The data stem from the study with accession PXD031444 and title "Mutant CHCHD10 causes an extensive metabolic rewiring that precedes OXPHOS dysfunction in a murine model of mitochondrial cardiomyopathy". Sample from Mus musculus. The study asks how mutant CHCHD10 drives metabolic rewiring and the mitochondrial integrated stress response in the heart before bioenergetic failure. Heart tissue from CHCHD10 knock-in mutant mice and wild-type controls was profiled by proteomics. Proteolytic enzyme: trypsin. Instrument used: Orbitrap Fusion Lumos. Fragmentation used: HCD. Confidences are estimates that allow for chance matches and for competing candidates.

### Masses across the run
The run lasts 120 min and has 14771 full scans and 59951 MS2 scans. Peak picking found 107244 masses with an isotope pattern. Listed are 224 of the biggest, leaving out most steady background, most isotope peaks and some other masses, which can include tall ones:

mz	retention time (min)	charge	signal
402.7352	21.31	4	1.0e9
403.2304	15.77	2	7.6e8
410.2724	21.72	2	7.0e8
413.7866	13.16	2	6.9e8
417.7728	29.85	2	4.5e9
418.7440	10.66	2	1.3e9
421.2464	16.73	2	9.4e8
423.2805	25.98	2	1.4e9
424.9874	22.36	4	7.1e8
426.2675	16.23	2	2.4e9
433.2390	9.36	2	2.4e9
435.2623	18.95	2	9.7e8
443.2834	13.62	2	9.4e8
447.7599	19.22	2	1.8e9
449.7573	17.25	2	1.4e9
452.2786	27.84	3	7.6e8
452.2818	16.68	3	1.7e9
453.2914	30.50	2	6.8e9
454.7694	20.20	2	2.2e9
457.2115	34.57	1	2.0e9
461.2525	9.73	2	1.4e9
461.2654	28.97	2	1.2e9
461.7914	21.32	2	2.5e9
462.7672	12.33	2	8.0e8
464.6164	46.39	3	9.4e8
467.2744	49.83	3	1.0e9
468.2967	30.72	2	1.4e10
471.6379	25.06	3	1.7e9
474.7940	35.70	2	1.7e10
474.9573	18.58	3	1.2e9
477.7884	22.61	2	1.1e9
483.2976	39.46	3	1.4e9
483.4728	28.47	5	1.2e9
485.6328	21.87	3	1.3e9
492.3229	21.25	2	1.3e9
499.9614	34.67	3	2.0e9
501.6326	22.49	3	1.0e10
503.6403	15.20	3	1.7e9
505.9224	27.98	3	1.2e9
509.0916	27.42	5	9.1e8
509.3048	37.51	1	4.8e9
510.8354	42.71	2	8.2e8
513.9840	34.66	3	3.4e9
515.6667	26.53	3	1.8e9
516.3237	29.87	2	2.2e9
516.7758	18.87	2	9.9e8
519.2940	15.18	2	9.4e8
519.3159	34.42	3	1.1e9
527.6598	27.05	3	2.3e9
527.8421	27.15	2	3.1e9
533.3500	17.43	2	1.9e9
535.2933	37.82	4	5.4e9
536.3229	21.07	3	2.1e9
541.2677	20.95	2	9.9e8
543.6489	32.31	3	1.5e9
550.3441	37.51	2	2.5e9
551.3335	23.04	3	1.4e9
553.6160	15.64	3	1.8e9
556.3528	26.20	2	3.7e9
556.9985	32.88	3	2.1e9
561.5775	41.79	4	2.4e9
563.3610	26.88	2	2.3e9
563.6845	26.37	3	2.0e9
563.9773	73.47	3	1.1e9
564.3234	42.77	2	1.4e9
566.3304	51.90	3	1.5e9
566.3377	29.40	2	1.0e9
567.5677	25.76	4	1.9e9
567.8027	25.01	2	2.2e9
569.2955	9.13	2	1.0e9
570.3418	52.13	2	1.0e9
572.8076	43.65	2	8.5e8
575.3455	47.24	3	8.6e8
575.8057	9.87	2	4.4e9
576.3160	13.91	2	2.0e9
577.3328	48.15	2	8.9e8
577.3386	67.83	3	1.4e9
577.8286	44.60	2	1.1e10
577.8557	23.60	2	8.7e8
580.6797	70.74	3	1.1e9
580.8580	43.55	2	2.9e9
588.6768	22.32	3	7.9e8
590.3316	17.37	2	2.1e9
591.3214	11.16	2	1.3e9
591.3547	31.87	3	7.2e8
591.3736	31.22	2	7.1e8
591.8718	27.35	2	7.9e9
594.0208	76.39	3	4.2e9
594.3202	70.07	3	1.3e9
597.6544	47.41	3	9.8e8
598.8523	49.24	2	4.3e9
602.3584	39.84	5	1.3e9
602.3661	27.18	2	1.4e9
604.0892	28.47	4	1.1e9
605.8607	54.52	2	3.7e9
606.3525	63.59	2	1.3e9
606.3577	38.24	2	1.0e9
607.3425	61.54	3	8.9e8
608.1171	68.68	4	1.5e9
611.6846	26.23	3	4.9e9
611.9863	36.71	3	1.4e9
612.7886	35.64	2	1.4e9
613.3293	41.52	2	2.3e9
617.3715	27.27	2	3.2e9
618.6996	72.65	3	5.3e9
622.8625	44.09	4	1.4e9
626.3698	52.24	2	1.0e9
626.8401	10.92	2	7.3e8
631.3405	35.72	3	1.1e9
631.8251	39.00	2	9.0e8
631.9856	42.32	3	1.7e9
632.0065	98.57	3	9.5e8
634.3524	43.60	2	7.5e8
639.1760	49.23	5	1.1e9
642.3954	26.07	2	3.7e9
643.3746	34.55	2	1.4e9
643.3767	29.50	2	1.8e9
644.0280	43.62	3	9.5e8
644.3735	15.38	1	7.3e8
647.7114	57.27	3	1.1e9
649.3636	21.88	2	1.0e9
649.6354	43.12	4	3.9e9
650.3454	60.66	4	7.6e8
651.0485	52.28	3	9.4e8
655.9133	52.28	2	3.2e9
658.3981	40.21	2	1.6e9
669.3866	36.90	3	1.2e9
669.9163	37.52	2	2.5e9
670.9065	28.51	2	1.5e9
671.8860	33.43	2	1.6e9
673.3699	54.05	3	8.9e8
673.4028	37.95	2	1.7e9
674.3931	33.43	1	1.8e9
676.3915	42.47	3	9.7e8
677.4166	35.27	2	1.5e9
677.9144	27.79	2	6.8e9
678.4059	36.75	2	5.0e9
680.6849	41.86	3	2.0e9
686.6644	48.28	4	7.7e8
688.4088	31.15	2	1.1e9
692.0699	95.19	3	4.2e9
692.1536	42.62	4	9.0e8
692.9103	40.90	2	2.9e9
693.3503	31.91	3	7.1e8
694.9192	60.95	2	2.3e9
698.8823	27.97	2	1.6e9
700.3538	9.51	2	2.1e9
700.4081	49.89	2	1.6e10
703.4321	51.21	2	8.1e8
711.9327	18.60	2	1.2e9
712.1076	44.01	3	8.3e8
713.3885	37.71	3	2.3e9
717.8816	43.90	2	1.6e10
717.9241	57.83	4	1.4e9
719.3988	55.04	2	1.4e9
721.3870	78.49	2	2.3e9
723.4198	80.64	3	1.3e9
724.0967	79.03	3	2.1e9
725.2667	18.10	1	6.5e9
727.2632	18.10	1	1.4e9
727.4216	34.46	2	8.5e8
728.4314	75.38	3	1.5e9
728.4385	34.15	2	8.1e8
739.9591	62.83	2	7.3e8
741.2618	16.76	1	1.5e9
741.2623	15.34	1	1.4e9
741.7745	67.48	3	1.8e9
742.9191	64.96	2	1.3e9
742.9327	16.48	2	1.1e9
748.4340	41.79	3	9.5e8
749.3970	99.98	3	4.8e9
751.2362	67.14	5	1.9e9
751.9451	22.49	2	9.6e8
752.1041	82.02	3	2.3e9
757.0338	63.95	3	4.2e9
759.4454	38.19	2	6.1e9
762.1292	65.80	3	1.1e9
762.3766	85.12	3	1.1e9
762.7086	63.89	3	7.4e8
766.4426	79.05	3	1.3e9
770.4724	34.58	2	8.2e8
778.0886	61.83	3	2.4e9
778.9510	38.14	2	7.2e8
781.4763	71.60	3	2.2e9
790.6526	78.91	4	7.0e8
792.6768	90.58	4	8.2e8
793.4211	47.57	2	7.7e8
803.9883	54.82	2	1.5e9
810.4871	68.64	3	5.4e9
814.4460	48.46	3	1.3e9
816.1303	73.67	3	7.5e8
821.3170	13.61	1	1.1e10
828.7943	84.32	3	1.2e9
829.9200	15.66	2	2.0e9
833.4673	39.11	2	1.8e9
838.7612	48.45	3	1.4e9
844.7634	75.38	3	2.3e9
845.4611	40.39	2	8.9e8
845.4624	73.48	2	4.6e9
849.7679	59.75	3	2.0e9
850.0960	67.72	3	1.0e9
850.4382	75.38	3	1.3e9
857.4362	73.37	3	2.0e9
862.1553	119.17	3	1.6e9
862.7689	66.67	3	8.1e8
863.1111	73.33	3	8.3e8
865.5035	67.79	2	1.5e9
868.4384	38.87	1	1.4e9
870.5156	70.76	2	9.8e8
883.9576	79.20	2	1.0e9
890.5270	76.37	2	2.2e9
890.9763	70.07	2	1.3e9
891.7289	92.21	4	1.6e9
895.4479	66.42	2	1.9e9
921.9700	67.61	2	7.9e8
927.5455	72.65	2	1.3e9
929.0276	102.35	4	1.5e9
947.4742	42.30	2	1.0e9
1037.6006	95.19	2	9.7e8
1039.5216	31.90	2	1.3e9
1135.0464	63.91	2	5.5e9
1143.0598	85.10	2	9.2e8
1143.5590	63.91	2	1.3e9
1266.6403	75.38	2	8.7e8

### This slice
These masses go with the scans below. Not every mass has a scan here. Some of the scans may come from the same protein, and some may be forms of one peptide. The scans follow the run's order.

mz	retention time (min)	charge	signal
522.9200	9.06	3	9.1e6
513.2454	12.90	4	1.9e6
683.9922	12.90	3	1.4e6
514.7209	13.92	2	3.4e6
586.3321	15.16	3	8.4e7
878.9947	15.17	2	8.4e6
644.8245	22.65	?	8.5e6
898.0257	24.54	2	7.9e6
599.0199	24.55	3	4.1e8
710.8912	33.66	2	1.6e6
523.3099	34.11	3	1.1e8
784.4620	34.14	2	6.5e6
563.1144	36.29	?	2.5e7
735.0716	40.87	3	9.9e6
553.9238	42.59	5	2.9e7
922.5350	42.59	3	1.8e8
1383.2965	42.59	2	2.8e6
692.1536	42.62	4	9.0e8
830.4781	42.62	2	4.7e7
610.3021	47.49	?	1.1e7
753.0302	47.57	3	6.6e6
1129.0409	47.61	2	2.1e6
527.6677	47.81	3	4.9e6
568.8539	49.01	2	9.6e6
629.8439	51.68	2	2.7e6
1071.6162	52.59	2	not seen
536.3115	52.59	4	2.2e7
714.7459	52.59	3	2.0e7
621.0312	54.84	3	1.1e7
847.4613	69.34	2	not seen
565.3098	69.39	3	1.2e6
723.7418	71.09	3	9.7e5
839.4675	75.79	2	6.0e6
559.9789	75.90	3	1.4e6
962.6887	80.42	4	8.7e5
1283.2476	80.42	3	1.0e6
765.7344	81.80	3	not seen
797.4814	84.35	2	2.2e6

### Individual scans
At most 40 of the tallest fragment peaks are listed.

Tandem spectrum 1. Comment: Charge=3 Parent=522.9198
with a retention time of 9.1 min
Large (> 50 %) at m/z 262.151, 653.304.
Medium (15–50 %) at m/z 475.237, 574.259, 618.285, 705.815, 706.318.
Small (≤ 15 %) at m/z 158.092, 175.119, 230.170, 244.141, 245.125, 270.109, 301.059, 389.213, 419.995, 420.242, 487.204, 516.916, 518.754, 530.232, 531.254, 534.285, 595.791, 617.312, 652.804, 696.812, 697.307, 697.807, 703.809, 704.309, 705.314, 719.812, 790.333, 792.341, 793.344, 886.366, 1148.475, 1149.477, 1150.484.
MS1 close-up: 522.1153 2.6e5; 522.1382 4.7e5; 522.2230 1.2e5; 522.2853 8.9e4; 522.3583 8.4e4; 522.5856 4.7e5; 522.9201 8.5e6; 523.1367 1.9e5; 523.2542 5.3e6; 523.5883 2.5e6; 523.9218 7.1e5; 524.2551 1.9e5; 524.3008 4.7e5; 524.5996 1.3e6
Peptide: (+304.21)-DGGSRGDSPGDSR
Confidence: high
Labelled peaks:
158.092,y1-NH3
175.119,y1
244.141,y2-H2O
245.125,y2-NH3
262.151,y2
270.109,int PGD
389.213,b5++
420.242,b1
475.237,b7++
516.916,p-H2O+++
518.754,b8++
531.254,y5
534.285,b3
574.259,y12++
595.791,b10++
618.285,y6
653.304,b11++
790.333,y8

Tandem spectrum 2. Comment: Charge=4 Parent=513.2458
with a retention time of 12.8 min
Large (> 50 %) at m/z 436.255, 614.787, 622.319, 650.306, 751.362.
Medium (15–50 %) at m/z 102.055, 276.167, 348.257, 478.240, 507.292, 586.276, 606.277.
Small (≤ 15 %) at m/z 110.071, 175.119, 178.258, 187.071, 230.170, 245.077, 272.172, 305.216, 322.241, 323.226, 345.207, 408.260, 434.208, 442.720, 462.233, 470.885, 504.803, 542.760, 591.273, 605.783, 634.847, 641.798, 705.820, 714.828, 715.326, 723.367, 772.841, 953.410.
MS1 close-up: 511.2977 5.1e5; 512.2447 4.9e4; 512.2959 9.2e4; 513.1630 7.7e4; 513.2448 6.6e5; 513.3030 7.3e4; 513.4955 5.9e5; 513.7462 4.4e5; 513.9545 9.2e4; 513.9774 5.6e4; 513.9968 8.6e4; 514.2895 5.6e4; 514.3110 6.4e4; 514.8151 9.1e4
Peptide: (+304.21)-MADEAGSEAHREGETR
Confidence: high
Labelled peaks:
102.055,imm(E)
110.071,imm(H)
175.119,y1
187.071,int AD
245.077,int DE
276.167,y2
305.216,tag ion
408.260,a1
434.208,y7-NH3++
436.255,b1
442.720,y7++
462.233,y4
478.240,y8++
507.292,b2
542.760,y9++
586.276,y10++
591.273,y5
605.783,y11-H2O++
606.277,y11-NH3++
614.787,y11++
622.319,b3
641.798,y12-NH3++
650.306,y12++
705.820,y13-H2O++
714.828,y13++
715.326,y13++ iso1
723.367,a4
751.362,b4

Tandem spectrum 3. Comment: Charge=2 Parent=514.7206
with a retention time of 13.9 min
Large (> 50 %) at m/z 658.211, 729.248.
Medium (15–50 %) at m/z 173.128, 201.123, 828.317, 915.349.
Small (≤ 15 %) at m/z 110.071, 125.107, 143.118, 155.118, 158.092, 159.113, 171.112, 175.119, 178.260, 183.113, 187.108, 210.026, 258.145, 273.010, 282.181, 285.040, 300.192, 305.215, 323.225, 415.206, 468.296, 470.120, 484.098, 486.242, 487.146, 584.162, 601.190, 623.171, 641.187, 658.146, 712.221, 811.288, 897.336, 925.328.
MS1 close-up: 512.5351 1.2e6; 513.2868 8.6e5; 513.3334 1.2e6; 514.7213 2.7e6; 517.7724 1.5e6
Peptide: unassigned

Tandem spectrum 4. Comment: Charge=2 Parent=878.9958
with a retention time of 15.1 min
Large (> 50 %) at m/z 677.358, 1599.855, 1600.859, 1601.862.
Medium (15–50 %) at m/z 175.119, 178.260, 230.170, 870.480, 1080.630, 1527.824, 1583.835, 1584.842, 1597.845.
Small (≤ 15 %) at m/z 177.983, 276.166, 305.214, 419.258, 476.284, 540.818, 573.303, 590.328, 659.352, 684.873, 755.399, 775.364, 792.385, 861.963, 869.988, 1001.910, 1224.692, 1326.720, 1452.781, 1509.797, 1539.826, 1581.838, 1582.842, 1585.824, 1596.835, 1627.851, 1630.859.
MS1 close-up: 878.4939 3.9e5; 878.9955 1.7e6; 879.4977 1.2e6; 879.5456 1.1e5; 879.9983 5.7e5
Peptide: (+304.21)-NNK(+304.21)DSNSLTR
Confidence: high
Labelled peaks:
175.119,y1
276.166,y2
305.214,tag ion
419.258,b1
476.284,y4
573.303,y5-NH3
590.328,y5
659.352,y6-H2O
677.358,y6
684.873,b7++
775.364,y7-NH3
792.385,y7
869.988,p-H2O++
870.480,p-NH3++
1080.630,b4
1224.692,y8

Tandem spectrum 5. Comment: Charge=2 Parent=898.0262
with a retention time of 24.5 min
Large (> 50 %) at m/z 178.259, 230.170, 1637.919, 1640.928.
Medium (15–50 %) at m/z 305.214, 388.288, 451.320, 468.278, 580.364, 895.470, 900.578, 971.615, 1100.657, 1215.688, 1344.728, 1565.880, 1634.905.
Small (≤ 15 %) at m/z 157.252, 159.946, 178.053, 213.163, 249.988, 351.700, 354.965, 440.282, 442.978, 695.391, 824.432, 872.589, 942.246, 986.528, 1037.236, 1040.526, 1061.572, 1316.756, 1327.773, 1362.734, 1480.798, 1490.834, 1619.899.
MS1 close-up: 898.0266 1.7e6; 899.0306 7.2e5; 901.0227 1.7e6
Peptide: (+304.21)-YK(+304.21)AEDEK(+304.21)
Confidence: high
Labelled peaks:
305.214,tag ion
440.282,a1
451.320,y1
468.278,b1
580.364,y2
695.391,y3
824.432,y4
872.589,a2
895.470,y5
900.578,b2
971.615,b3
1100.657,b4
1215.688,b5
1327.773,y6
1344.728,b6

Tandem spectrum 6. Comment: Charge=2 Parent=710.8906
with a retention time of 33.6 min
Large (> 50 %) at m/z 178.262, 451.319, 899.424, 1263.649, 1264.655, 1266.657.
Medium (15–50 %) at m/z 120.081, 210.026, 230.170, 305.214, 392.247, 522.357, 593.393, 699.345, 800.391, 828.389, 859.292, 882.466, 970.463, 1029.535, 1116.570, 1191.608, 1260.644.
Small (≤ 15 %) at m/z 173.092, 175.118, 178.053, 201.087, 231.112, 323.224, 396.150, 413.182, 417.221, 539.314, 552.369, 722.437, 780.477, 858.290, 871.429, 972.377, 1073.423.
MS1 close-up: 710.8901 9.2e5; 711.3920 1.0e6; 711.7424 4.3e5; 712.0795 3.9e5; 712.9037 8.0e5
Peptide: (+304.21)-SFC(+57.02)EAAK(+304.21)
Confidence: high
Labelled peaks:
120.081,imm(F)
305.214,tag ion
392.247,b1
451.319,y1
522.357,y2
539.314,b2
593.393,y3
699.345,b3
722.437,y4
800.391,a4
828.389,b4
871.429,a5
882.466,y5
899.424,b5
970.463,b6
1029.535,y6

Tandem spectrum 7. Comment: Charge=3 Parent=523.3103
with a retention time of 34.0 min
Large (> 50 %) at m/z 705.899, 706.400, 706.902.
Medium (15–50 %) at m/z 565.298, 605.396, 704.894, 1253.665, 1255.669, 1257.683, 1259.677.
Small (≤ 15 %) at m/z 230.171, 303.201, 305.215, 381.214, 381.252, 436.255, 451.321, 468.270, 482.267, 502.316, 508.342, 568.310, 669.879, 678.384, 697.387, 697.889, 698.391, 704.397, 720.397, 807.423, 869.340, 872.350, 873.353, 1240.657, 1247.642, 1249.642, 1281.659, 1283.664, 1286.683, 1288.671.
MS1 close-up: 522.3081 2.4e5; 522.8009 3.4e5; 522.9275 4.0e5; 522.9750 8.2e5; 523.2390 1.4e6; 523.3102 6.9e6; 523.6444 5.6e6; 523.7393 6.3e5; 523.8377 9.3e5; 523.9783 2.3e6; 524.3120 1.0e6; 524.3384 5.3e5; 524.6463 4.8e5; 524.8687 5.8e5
Peptide: (+304.21)-MELERPGK(+304.21)
Confidence: high
Labelled peaks:
303.201,y3++
305.215,tag ion
381.252,y4++
436.255,b1
451.321,y1
482.267,b5++
502.316,y6++
508.342,y2
565.298,b2
605.396,y3
678.384,b3
807.423,b4

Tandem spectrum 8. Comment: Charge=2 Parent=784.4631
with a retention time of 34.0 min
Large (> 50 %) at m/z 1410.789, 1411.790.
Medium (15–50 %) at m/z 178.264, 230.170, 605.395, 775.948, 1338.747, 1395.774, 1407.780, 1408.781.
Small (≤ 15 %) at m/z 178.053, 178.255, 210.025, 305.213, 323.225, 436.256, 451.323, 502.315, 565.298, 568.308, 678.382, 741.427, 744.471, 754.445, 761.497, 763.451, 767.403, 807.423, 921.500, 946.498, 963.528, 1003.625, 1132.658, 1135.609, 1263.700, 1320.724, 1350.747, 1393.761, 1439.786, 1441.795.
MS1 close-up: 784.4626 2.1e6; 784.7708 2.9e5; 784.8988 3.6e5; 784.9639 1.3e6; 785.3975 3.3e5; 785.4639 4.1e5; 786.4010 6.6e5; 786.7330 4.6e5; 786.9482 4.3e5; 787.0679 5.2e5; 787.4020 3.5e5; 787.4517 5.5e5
Same neutral mass as scan 7, at another charge and at about the same time. Shared peaks include scan 7's b1, b2, b3, b4, y1, y3 and y6++.
Peptide: (+304.21)-MELERPGK(+304.21)
Confidence: high
Labelled peaks:
305.213,tag ion
436.256,b1
451.323,y1
502.315,y6++
565.298,b2
605.395,y3
678.382,b3
744.471,y4-NH3
761.497,y4
775.948,p-NH3++
807.423,b4
946.498,b5-NH3
963.528,b5
1003.625,y6
1132.658,y7

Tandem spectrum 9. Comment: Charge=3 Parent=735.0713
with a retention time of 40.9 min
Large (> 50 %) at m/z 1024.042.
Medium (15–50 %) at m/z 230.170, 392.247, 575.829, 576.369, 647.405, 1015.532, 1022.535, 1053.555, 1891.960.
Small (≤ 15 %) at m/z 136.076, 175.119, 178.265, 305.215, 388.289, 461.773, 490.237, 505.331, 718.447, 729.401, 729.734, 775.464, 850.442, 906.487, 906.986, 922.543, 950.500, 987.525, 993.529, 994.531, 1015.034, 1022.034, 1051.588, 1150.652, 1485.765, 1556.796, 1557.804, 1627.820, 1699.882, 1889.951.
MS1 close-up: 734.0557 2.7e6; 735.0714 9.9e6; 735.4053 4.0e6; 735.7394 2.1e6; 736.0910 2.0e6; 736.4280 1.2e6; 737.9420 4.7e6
Peptide: (+304.21)-SLAAAGYDVEK(+304.21)NNSR
Confidence: high
Labelled peaks:
136.076,imm(Y)
175.119,y1
305.215,tag ion
392.247,b1
461.773,y5++
490.237,y4
505.331,b2
575.829,y7++
576.369,b3
647.405,b4
718.447,b5
729.401,p-NH3+++
729.734,p-NH3+++ iso1
775.464,b6
906.487,y14++
906.986,y14++ iso1
922.543,y5
1051.588,y6
1053.555,b8
1150.652,y7
1485.765,y10
1556.796,y11
1557.804,y11 iso1

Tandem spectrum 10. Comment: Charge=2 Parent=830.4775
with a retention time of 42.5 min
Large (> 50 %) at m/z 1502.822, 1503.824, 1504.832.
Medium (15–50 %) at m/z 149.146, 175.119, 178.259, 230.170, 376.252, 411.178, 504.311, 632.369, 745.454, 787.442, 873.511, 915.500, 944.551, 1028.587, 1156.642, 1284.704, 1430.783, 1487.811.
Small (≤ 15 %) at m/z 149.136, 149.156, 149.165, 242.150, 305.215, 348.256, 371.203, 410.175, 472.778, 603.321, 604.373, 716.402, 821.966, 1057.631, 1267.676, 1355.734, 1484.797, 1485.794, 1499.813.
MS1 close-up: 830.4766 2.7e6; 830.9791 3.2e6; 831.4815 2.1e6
Peptide: (+304.21)-AQQIQALQSNVR
Confidence: high
Labelled peaks:
175.119,y1
242.150,int QI
305.215,tag ion
348.256,a1
371.203,y3-NH3
376.252,b1
504.311,b2
603.321,y5
604.373,a3
632.369,b3
716.402,y6
745.454,b4
787.442,y7
821.966,p-NH3++
873.511,b5
915.500,y8
944.551,b6
1028.587,y9
1057.631,b7
1156.642,y10
1267.676,y11-NH3
1284.704,y11

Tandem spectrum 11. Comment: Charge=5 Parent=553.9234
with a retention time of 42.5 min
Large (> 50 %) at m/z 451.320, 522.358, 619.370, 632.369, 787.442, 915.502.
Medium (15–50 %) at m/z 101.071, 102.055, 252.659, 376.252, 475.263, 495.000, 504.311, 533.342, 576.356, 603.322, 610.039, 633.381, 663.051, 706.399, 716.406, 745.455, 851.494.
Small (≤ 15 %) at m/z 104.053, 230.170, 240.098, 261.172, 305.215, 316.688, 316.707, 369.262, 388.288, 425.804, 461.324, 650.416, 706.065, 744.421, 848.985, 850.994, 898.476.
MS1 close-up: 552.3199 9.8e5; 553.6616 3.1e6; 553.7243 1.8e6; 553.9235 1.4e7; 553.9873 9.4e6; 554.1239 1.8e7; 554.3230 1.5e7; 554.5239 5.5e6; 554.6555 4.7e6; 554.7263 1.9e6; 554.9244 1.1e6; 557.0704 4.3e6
Peptide: (+304.21)-K(+304.21)LAEK(+304.21)DEEMEQAK(+304.21)
Confidence: fairly high
Labelled peaks:
101.071,imm(Q)
102.055,imm(E)
104.053,imm(M)
305.215,tag ion
369.262,b1++
425.804,b2++
451.320,y1
461.324,b3++
495.000,b5+++
522.358,y2
533.342,b6+++
576.356,b7+++
619.370,b8+++
650.416,y3
663.051,b9+++
706.065,b10+++
706.399,b10+++ iso1

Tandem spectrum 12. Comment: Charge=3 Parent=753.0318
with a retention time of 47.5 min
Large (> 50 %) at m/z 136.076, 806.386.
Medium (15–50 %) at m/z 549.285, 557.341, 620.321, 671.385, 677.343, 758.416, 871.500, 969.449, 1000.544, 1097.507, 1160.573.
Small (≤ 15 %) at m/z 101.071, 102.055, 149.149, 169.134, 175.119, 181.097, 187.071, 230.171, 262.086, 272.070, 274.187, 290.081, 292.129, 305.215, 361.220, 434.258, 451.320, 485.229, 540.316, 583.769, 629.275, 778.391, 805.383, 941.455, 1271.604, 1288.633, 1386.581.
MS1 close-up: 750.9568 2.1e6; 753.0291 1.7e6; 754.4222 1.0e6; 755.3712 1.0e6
Peptide: (+304.21)-EDAGEYQC(+57.02)EISNPVSVR
Confidence: high
Labelled peaks:
101.071,imm(Q)
102.055,imm(E)
136.076,imm(Y)
175.119,y1
187.071,int DA
262.086,int C(+57.02)E-CO
272.070,int C(+57.02)E-H2O
274.187,y2
290.081,int C(+57.02)E
292.129,int YQ
305.215,tag ion
361.220,y3
434.258,b1
540.316,y5-NH3
549.285,b2
557.341,y5
620.321,b3
671.385,y6
677.343,b4
758.416,y7
778.391,a5
806.386,b5
871.500,y8
941.455,a6
969.449,b6
1000.544,y9
1097.507,b7
1160.573,y10
1271.604,y11-NH3
1288.633,y11
1386.581,b9

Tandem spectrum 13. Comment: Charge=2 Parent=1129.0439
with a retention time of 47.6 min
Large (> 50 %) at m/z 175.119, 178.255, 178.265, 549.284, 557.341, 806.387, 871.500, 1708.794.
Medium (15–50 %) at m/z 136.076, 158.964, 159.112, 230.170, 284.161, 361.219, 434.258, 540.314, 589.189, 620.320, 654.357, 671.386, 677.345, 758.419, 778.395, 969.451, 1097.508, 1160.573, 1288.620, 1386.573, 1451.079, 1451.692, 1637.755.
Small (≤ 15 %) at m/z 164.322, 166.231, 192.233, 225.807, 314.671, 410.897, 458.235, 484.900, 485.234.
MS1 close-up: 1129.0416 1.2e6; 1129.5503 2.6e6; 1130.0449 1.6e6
The same neutral mass as scan 12, in a different charge state and at about the same time. Shared peaks include scan 12's y1, y3, y5, y6, y7, y8, y10 and y11.
Peptide: (+304.21)-EDAGEYQC(+57.02)EISNPVSVR
Confidence: high
Labelled peaks:
136.076,imm(Y)
175.119,y1
284.161,int PVS
361.219,y3
434.258,b1
540.314,y5-NH3
549.284,b2
557.341,y5
620.320,b3
654.357,y6-NH3
671.386,y6
677.345,b4
758.419,y7
778.395,a5
806.387,b5
871.500,y8
969.451,b6
1097.508,b7
1160.573,y10
1288.620,y11
1386.573,b9
1451.692,y12
1637.755,y14
1708.794,y15

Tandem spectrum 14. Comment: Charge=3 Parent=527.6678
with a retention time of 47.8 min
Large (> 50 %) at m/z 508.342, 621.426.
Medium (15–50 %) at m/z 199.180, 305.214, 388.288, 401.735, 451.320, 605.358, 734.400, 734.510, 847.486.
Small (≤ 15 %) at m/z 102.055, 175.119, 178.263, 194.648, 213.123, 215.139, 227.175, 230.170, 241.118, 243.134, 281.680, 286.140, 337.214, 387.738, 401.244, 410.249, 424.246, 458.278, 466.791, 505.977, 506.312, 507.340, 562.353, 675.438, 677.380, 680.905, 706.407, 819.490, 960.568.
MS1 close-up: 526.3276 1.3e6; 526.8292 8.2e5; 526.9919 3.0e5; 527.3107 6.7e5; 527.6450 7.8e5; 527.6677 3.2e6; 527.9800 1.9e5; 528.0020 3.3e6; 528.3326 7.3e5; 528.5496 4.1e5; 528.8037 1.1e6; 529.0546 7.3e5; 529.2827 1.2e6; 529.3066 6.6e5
Peptide: GDK(+304.21)ELLIGK(+304.21)
Confidence: high
Labelled peaks:
102.055,imm(E)
199.180,int LL-CO
215.139,int EL-CO
227.175,int LL
243.134,int EL
305.214,tag ion
424.246,b5++
451.320,y1
508.342,y2
562.353,int K(+304.21)E
605.358,b3
621.426,y3
675.438,int K(+304.21)EL
677.380,int DK(+304.21)E
706.407,a4
734.400,b4
734.510,y4
819.490,a5
847.486,b5
960.568,b6

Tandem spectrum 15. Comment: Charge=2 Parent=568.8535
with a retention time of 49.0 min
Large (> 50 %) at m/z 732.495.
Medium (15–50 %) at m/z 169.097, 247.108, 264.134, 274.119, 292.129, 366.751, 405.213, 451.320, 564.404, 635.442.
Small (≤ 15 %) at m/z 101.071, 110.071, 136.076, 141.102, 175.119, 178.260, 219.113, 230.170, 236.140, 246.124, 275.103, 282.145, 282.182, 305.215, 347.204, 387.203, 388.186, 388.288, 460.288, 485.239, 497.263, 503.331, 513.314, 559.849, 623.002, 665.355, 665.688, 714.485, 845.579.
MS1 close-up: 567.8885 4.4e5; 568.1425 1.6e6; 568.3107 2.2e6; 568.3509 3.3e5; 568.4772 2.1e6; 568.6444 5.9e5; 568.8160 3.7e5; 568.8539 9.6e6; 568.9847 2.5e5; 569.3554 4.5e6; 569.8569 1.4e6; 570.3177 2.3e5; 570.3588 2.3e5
Peptide: QYLPALK(+304.21)
Confidence: high
Labelled peaks:
101.071,a1
136.076,imm(Y)
141.102,int PA-CO
169.097,int PA
264.134,a2
274.119,b2-H2O
275.103,b2-NH3
282.182,int LPA
292.129,b2
305.215,tag ion
366.751,y4++
387.203,b3-H2O
388.186,b3-NH3
405.213,b3
451.320,y1
485.239,b4-NH3
559.849,p-H2O++
564.404,y2
635.442,y3
714.485,y4-H2O
732.495,y4
845.579,y5

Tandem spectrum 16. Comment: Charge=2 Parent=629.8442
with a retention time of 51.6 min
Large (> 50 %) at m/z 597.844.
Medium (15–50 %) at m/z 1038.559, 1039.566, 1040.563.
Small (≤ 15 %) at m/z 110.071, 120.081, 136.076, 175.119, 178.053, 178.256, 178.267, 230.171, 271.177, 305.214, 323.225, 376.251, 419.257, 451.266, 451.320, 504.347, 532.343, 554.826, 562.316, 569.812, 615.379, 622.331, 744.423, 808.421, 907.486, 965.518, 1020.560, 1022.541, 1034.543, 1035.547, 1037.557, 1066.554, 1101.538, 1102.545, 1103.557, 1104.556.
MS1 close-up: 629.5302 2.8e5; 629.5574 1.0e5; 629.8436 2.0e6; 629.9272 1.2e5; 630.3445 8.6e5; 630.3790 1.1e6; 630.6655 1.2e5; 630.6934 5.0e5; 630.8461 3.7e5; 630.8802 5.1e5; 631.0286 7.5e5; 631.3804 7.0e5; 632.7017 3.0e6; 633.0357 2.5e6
Peptide: (+304.21)-NIM(+15.99)EYLR
Confidence: fairly high
Labelled peaks:
136.076,imm(Y)
175.119,y1
271.177,y2-NH3
305.214,tag ion
419.257,b1
451.266,y3
504.347,a2
532.343,b2
597.844,p-CH4SO++
615.379,b3-CH4SO
744.423,b4-CH4SO
808.421,b4
907.486,b5-CH4SO
1066.554,b6-H2O

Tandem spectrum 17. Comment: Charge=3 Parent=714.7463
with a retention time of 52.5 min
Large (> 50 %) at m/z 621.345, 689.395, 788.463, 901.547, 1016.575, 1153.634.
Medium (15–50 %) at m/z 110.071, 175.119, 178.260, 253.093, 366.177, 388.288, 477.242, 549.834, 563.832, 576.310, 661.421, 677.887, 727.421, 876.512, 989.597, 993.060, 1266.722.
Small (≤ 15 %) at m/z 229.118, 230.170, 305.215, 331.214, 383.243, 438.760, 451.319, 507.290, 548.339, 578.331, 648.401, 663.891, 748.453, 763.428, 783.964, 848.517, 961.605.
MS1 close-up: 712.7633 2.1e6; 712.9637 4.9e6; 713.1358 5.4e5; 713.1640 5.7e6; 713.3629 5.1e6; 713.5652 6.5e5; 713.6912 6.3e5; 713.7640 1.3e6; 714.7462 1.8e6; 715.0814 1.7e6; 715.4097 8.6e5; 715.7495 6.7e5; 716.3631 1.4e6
Peptide: LDK(+304.21)SQIHDIVLVGGSTR
Confidence: high
Labelled peaks:
110.071,imm(H)
175.119,y1
229.118,b2
253.093,int HD
305.215,tag ion
331.214,b3++
366.177,int IHD
438.760,b5++
477.242,y5
548.339,int DK(+304.21)
563.832,b7++
576.310,y6
621.345,b8++
648.401,int K(+304.21)SQ
661.421,b3
677.887,b9++
689.395,y7
727.421,b10++
748.453,b4
763.428,int DK(+304.21)SQ
783.964,b11++
788.463,y8
848.517,a5
876.512,b5
901.547,y9
961.605,a6
989.597,b6
1016.575,y10
1153.634,y11
1266.722,y12

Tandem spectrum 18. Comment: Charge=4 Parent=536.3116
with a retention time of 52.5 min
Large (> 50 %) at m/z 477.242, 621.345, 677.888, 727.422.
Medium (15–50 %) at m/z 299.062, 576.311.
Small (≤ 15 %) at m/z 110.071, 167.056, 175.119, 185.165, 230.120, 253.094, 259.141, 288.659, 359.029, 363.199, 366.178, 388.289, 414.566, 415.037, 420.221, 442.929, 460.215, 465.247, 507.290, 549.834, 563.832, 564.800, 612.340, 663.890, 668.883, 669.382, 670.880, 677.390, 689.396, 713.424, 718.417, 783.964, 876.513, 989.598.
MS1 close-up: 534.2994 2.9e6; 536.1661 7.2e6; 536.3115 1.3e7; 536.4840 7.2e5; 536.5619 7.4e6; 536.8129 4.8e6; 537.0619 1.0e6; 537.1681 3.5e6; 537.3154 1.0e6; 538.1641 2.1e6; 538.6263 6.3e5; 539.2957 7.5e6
Same neutral mass as scan 17, in a different charge state and at about the same time. Recurring here: scan 17's b8++, b9++, b10++, b11++, y1, y5, y6 and y7.
Peptide: LDK(+304.21)SQIHDIVLVGGSTR
Confidence: high
Labelled peaks:
110.071,imm(H)
175.119,y1
230.120,y5-H2O++
253.094,int HD
259.141,y2-NH3
288.659,y6++
363.199,y3
366.178,int IHD
414.566,b8+++
420.221,y4
460.215,y5-NH3
465.247,int HDIV
477.242,y5
563.832,b7++
576.311,y6
612.340,b8-H2O++
621.345,b8++
668.883,b9-H2O++
669.382,b9-H2O++ iso1
677.888,b9++
689.396,y7
718.417,b10-H2O++
727.422,b10++
783.964,b11++
876.513,b5
989.598,b6

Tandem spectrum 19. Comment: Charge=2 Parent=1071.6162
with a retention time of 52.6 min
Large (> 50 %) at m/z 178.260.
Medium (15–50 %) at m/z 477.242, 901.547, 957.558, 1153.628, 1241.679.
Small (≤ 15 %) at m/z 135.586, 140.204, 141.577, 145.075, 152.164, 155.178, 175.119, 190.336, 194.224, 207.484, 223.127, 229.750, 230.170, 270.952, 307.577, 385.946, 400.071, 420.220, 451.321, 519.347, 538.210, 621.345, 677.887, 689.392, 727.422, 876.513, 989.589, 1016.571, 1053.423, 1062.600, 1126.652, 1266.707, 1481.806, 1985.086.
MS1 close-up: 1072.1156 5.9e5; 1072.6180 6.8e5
Same neutral mass as scan 18, in a different charge state and at about the same time. Recurring here: scan 18's b6, b8++, b9++, b10++, y1, y4, y5 and y7.
Peptide: LDK(+304.21)SQIHDIVLVGGSTR
Confidence: high
Labelled peaks:
175.119,y1
420.220,y4
477.242,y5
621.345,b8++
677.887,b9++
689.392,y7
727.422,b10++
876.513,b5
901.547,y9
957.558,y15++
989.589,b6
1016.571,y10
1062.600,p-H2O++
1126.652,b7
1153.628,y11
1241.679,b8
1266.707,y12
1481.806,y14

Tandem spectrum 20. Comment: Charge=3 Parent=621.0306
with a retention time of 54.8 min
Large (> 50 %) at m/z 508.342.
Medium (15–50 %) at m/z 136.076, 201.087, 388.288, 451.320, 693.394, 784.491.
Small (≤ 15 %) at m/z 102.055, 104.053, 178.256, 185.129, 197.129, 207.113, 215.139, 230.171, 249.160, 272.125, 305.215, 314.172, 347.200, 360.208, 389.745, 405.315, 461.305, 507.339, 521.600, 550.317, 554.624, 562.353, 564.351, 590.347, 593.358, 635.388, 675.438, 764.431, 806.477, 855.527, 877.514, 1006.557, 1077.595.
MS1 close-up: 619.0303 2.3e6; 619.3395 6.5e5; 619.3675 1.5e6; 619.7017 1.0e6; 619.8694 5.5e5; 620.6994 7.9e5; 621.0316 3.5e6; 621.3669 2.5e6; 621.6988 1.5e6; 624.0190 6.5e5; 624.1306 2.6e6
Peptide: MK(+304.21)EIAEAYLGK(+304.21)
Confidence: high
Labelled peaks:
102.055,imm(E)
104.053,imm(M)
136.076,imm(Y)
185.129,int IA
201.087,int AE
272.125,int AEA
305.215,tag ion
314.172,int EIA
347.200,b3++
451.320,y1
508.342,y2
562.353,int K(+304.21)E
564.351,b2
675.438,int K(+304.21)EI
693.394,b3
784.491,y4
806.477,b4
855.527,y5
877.514,b5
1006.557,b6
1077.595,b7

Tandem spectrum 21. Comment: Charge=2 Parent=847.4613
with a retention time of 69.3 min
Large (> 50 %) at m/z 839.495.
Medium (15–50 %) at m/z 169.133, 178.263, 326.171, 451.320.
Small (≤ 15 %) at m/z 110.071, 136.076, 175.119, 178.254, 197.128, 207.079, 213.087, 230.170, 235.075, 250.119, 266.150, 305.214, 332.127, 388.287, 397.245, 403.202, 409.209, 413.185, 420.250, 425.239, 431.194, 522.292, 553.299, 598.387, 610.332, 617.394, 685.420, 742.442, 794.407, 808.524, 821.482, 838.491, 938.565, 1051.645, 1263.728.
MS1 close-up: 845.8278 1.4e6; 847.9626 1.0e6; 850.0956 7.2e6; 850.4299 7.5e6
Peptide: M(+15.99)SPVPDLVPGSFK(+304.21)
Confidence: high
Labelled peaks:
169.133,int PV-CO
197.128,int PV
207.079,a2
213.087,int PD
235.075,b2
305.214,tag ion
326.171,int PDL
332.127,b3
403.202,a4
409.209,int PVPD
413.185,b4-H2O
425.239,int VPDL
431.194,b4
451.320,y1
522.292,int PVPDL
598.387,y2
685.420,y3
742.442,y4
821.482,y5-H2O
839.495,y5
938.565,y6
1051.645,y7
1263.728,y9

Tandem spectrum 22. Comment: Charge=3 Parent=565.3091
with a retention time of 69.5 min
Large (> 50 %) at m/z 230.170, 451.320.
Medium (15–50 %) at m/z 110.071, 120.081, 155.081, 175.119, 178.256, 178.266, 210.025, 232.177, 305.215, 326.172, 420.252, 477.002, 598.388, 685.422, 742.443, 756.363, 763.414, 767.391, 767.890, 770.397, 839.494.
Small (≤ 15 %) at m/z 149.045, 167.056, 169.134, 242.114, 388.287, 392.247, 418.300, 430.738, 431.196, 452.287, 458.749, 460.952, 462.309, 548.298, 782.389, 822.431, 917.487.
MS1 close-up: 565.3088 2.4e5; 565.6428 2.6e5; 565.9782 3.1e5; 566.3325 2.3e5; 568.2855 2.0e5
The same neutral mass as scan 21, in a different charge state and at about the same time. Recurring here: that scan's b4, y1, y2, y3, y4 and y5.
Peptide: M(+15.99)SPVPDLVPGSFK(+304.21)
Confidence: medium
Runners-up: MSP(+15.99)VPDLVPGSFK(+304.21), very low
Labelled peaks (best match):
120.081,imm(F)
242.114,int PGS
305.215,tag ion
326.172,int PDL
420.252,y5++
431.196,b4
451.320,y1
598.388,y2
685.422,y3
742.443,y4
756.363,b7
839.494,y5

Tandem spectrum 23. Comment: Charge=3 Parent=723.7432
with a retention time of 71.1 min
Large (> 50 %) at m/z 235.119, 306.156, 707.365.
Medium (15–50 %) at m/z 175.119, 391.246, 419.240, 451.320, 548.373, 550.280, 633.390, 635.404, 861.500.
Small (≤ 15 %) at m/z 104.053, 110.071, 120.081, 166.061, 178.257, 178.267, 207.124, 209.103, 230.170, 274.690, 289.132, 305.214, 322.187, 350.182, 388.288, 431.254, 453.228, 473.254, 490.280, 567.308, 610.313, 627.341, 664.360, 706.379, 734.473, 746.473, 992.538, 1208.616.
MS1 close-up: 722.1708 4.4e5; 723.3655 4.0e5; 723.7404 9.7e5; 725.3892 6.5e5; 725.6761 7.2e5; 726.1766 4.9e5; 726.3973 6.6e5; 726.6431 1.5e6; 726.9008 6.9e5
Peptide: (+304.21)-TLNLDMTDQVVSPK(+304.21)
Confidence: high
Labelled peaks:
104.053,imm(M)
274.690,y2++
305.214,tag ion
451.320,y1
548.373,y2
633.390,b3
635.404,y3
734.473,y4
746.473,b4
861.500,b5
992.538,b6
1208.616,b8

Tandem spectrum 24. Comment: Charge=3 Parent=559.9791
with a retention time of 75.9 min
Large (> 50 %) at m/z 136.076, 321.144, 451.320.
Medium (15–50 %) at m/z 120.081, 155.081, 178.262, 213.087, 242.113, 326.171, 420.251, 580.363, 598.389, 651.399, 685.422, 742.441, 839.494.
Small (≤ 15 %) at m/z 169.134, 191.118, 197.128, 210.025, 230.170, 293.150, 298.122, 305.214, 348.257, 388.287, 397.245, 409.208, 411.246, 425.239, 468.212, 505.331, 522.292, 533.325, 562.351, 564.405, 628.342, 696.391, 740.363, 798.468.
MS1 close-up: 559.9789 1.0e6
Against scan 21, this peptide measures about 15.99 Da lighter. Recurring here: scan 21's y1, y2, y3, y4 and y5.
Peptide: MSPVPDLVPGSFK(+304.21)
Confidence: high
Labelled peaks:
120.081,imm(F)
242.113,int PGS
298.122,b3-H2O
305.214,tag ion
326.171,int PDL
409.208,int PVPD
411.246,y5-H2O++
420.251,y5++
425.239,int VPDL
451.320,y1
522.292,int PVPDL
598.389,y2
685.422,y3
740.363,b7
742.441,y4
839.494,y5

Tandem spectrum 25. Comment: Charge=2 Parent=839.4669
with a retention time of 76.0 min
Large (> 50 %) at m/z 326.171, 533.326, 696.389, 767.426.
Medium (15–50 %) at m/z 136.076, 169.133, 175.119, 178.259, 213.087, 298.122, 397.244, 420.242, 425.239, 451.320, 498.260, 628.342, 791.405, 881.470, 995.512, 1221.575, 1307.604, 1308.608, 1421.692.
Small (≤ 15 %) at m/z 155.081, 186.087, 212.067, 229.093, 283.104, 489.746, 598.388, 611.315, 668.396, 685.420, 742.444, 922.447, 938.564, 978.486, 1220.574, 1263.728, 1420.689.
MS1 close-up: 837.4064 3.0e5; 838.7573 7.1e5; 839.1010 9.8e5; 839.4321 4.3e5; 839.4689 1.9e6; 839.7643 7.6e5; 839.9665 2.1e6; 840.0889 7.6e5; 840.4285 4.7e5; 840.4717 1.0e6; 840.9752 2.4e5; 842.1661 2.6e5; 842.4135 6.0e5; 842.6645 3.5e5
The same neutral mass as scan 24, at another charge and at about the same time. The peaks in common include that scan's y1, y2, y3 and y4.
Peptide: MSPVPDLVPGSFK(+304.21)
Confidence: fairly high
Labelled peaks:
298.122,b3-H2O
451.320,y1
598.388,y2
668.396,y3-NH3
685.420,y3
742.444,y4
938.564,y6
1263.728,y9

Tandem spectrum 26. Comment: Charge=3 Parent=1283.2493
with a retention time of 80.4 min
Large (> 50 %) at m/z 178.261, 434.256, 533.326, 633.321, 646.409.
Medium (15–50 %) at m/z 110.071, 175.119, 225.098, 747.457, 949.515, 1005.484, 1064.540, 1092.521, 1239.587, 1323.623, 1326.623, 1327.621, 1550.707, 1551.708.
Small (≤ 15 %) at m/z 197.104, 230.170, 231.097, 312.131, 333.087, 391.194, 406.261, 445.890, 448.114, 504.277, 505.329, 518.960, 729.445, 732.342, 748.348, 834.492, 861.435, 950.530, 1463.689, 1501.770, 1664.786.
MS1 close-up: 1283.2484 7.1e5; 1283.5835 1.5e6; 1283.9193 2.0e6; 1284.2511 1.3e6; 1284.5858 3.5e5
Peptide: (+304.21)-EVITSDDGSDC(+57.02)GDATELDISHSFSGSLDELSER
Confidence: high
Labelled peaks:
110.071,imm(H)
175.119,y1
197.104,int SH-CO
225.098,int SH
231.097,int TE
312.131,int SHS
333.087,int DC(+57.02)G
391.194,y3
406.261,a1
434.256,b1
448.114,int DC(+57.02)GD
504.277,y4
505.329,a2
533.326,b2
633.321,y5
646.409,b3
729.445,b4-H2O
732.342,y13++
747.457,b4
748.348,y6
834.492,b5
861.435,y7
949.515,b6
1005.484,y9
1064.540,b7
1092.521,y10
1239.587,y11
1323.623,b10
1326.623,y12
1327.621,y12 iso1
1463.689,y13
1550.707,y14
1551.708,y14 iso1

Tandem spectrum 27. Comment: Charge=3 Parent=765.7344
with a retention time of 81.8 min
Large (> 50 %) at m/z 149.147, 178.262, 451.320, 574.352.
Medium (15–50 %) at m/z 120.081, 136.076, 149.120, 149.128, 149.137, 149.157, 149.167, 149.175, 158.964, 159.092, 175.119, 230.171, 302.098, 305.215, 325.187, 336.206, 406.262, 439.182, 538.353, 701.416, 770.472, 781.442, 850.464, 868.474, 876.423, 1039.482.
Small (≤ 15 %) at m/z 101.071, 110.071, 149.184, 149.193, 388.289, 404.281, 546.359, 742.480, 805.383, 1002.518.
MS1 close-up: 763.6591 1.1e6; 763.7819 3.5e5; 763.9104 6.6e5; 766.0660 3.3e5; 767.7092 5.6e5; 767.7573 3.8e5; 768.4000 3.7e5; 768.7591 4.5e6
Peptide: (+304.21)-TPAPVQMNLYATWEVDR
Confidence: fairly high
Labelled peaks:
101.071,imm(Q)
136.076,imm(Y)
159.092,imm(W)
175.119,y1
305.215,tag ion
325.187,int PVQ
406.262,b1
546.359,a3
574.352,b3
742.480,a5
770.472,b5
805.383,y6
876.423,y7
1039.482,y8

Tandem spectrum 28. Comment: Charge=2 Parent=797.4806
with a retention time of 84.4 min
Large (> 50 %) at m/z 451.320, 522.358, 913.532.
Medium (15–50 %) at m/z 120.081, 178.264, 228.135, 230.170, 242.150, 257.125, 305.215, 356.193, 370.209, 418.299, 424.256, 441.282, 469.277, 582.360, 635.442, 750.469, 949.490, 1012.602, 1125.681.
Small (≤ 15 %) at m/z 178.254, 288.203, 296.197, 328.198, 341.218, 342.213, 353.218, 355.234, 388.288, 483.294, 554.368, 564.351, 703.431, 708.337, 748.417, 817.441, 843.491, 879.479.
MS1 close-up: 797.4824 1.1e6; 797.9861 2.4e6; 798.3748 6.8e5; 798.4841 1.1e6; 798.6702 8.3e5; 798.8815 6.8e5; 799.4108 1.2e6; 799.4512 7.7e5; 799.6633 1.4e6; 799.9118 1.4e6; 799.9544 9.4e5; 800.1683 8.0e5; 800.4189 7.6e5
Peptide: GAVGALLVYDIAK(+304.21)
Confidence: high
Labelled peaks:
228.135,b3
242.150,int GAL
305.215,tag ion
328.198,a5
341.218,int VGAL
355.234,int GALL
356.193,b5
441.282,a6
451.320,y1
469.277,b6
522.358,y2
554.368,a7
564.351,b7-H2O
582.360,b7
635.442,y3
750.469,y4
913.532,y5
1012.602,y6
1125.681,y7

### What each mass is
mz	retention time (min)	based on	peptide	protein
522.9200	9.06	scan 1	(+304.21)-DGGSRGDSPGDSR	Fga
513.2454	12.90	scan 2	(+304.21)-MADEAGSEAHREGETR	Fga
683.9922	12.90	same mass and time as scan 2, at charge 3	(+304.21)-MADEAGSEAHREGETR	Fga
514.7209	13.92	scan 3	unlabelled	-
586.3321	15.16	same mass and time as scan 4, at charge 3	(+304.21)-NNK(+304.21)DSNSLTR	Fga
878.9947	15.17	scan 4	(+304.21)-NNK(+304.21)DSNSLTR	Fga
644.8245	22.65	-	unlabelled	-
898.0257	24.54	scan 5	(+304.21)-YK(+304.21)AEDEK(+304.21)	Hspa8
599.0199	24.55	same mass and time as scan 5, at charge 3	(+304.21)-YK(+304.21)AEDEK(+304.21)	Hspa8
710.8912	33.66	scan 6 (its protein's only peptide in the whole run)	(+304.21)-SFC(+57.02)EAAK(+304.21)	Corin (rests on one peptide)
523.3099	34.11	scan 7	(+304.21)-MELERPGK(+304.21)	Fga
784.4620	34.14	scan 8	(+304.21)-MELERPGK(+304.21)	Fga
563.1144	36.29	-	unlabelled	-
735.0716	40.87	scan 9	(+304.21)-SLAAAGYDVEK(+304.21)NNSR	H1-1
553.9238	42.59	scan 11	(+304.21)-K(+304.21)LAEK(+304.21)DEEMEQAK(+304.21)	Myh6 (or a close relative)
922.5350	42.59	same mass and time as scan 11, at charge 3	(+304.21)-K(+304.21)LAEK(+304.21)DEEMEQAK(+304.21)	Myh6 (or a close relative)
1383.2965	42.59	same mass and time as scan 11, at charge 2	(+304.21)-K(+304.21)LAEK(+304.21)DEEMEQAK(+304.21)	Myh6 (or a close relative)
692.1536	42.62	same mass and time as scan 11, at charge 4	(+304.21)-K(+304.21)LAEK(+304.21)DEEMEQAK(+304.21)	Myh6 (or a close relative)
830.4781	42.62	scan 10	(+304.21)-AQQIQALQSNVR	Fga
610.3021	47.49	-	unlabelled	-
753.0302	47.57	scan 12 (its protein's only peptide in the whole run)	(+304.21)-EDAGEYQC(+57.02)EISNPVSVR	Ceacam1 (rests on one peptide)
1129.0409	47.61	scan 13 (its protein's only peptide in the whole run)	(+304.21)-EDAGEYQC(+57.02)EISNPVSVR	Ceacam1 (rests on one peptide)
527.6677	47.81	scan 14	GDK(+304.21)ELLIGK(+304.21)	Fga
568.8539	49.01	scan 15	QYLPALK(+304.21)	Fga
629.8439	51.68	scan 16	(+304.21)-NIM(+15.99)EYLR	Fga
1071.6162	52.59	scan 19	LDK(+304.21)SQIHDIVLVGGSTR	Hspa8
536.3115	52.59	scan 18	LDK(+304.21)SQIHDIVLVGGSTR	Hspa8
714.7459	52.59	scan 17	LDK(+304.21)SQIHDIVLVGGSTR	Hspa8
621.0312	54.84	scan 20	MK(+304.21)EIAEAYLGK(+304.21)	Hspa8
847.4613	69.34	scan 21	M(+15.99)SPVPDLVPGSFK(+304.21)	Fga
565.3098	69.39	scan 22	M(+15.99)SPVPDLVPGSFK(+304.21) (site uncertain)	Fga
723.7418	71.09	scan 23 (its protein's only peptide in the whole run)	(+304.21)-TLNLDMTDQVVSPK(+304.21)	Abhd18 (rests on one peptide)
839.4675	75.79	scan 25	MSPVPDLVPGSFK(+304.21)	Fga
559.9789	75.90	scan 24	MSPVPDLVPGSFK(+304.21)	Fga
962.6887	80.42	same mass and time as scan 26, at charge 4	(+304.21)-EVITSDDGSDC(+57.02)GDATELDISHSFSGSLDELSER	Fga
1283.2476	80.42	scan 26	(+304.21)-EVITSDDGSDC(+57.02)GDATELDISHSFSGSLDELSER	Fga
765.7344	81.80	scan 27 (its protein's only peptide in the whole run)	(+304.21)-TPAPVQMNLYATWEVDR	Pacs1 (rests on one peptide)
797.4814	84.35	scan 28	GAVGALLVYDIAK(+304.21)	Rab11b (or a close relative)

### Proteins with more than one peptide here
- Scans 1, 2, 4, 7, 8, 10, 14, 15, 16, 21, 22, 24, 25 and 26: 10 peptides of Fibrinogen alpha chain (Fga, E9PV24). These scans cover residues 99-115, 150-161, 220-239, 260-280, 385-393, 428-460 and 525-540 of its 789 residues.
- Scans 5, 17, 18, 19 and 20: 3 peptides of Heat shock cognate 71 kDa protein (Hspa8, P63017). These scans cover residues 127-137, 326-342 and 525-531 of its 646 residues.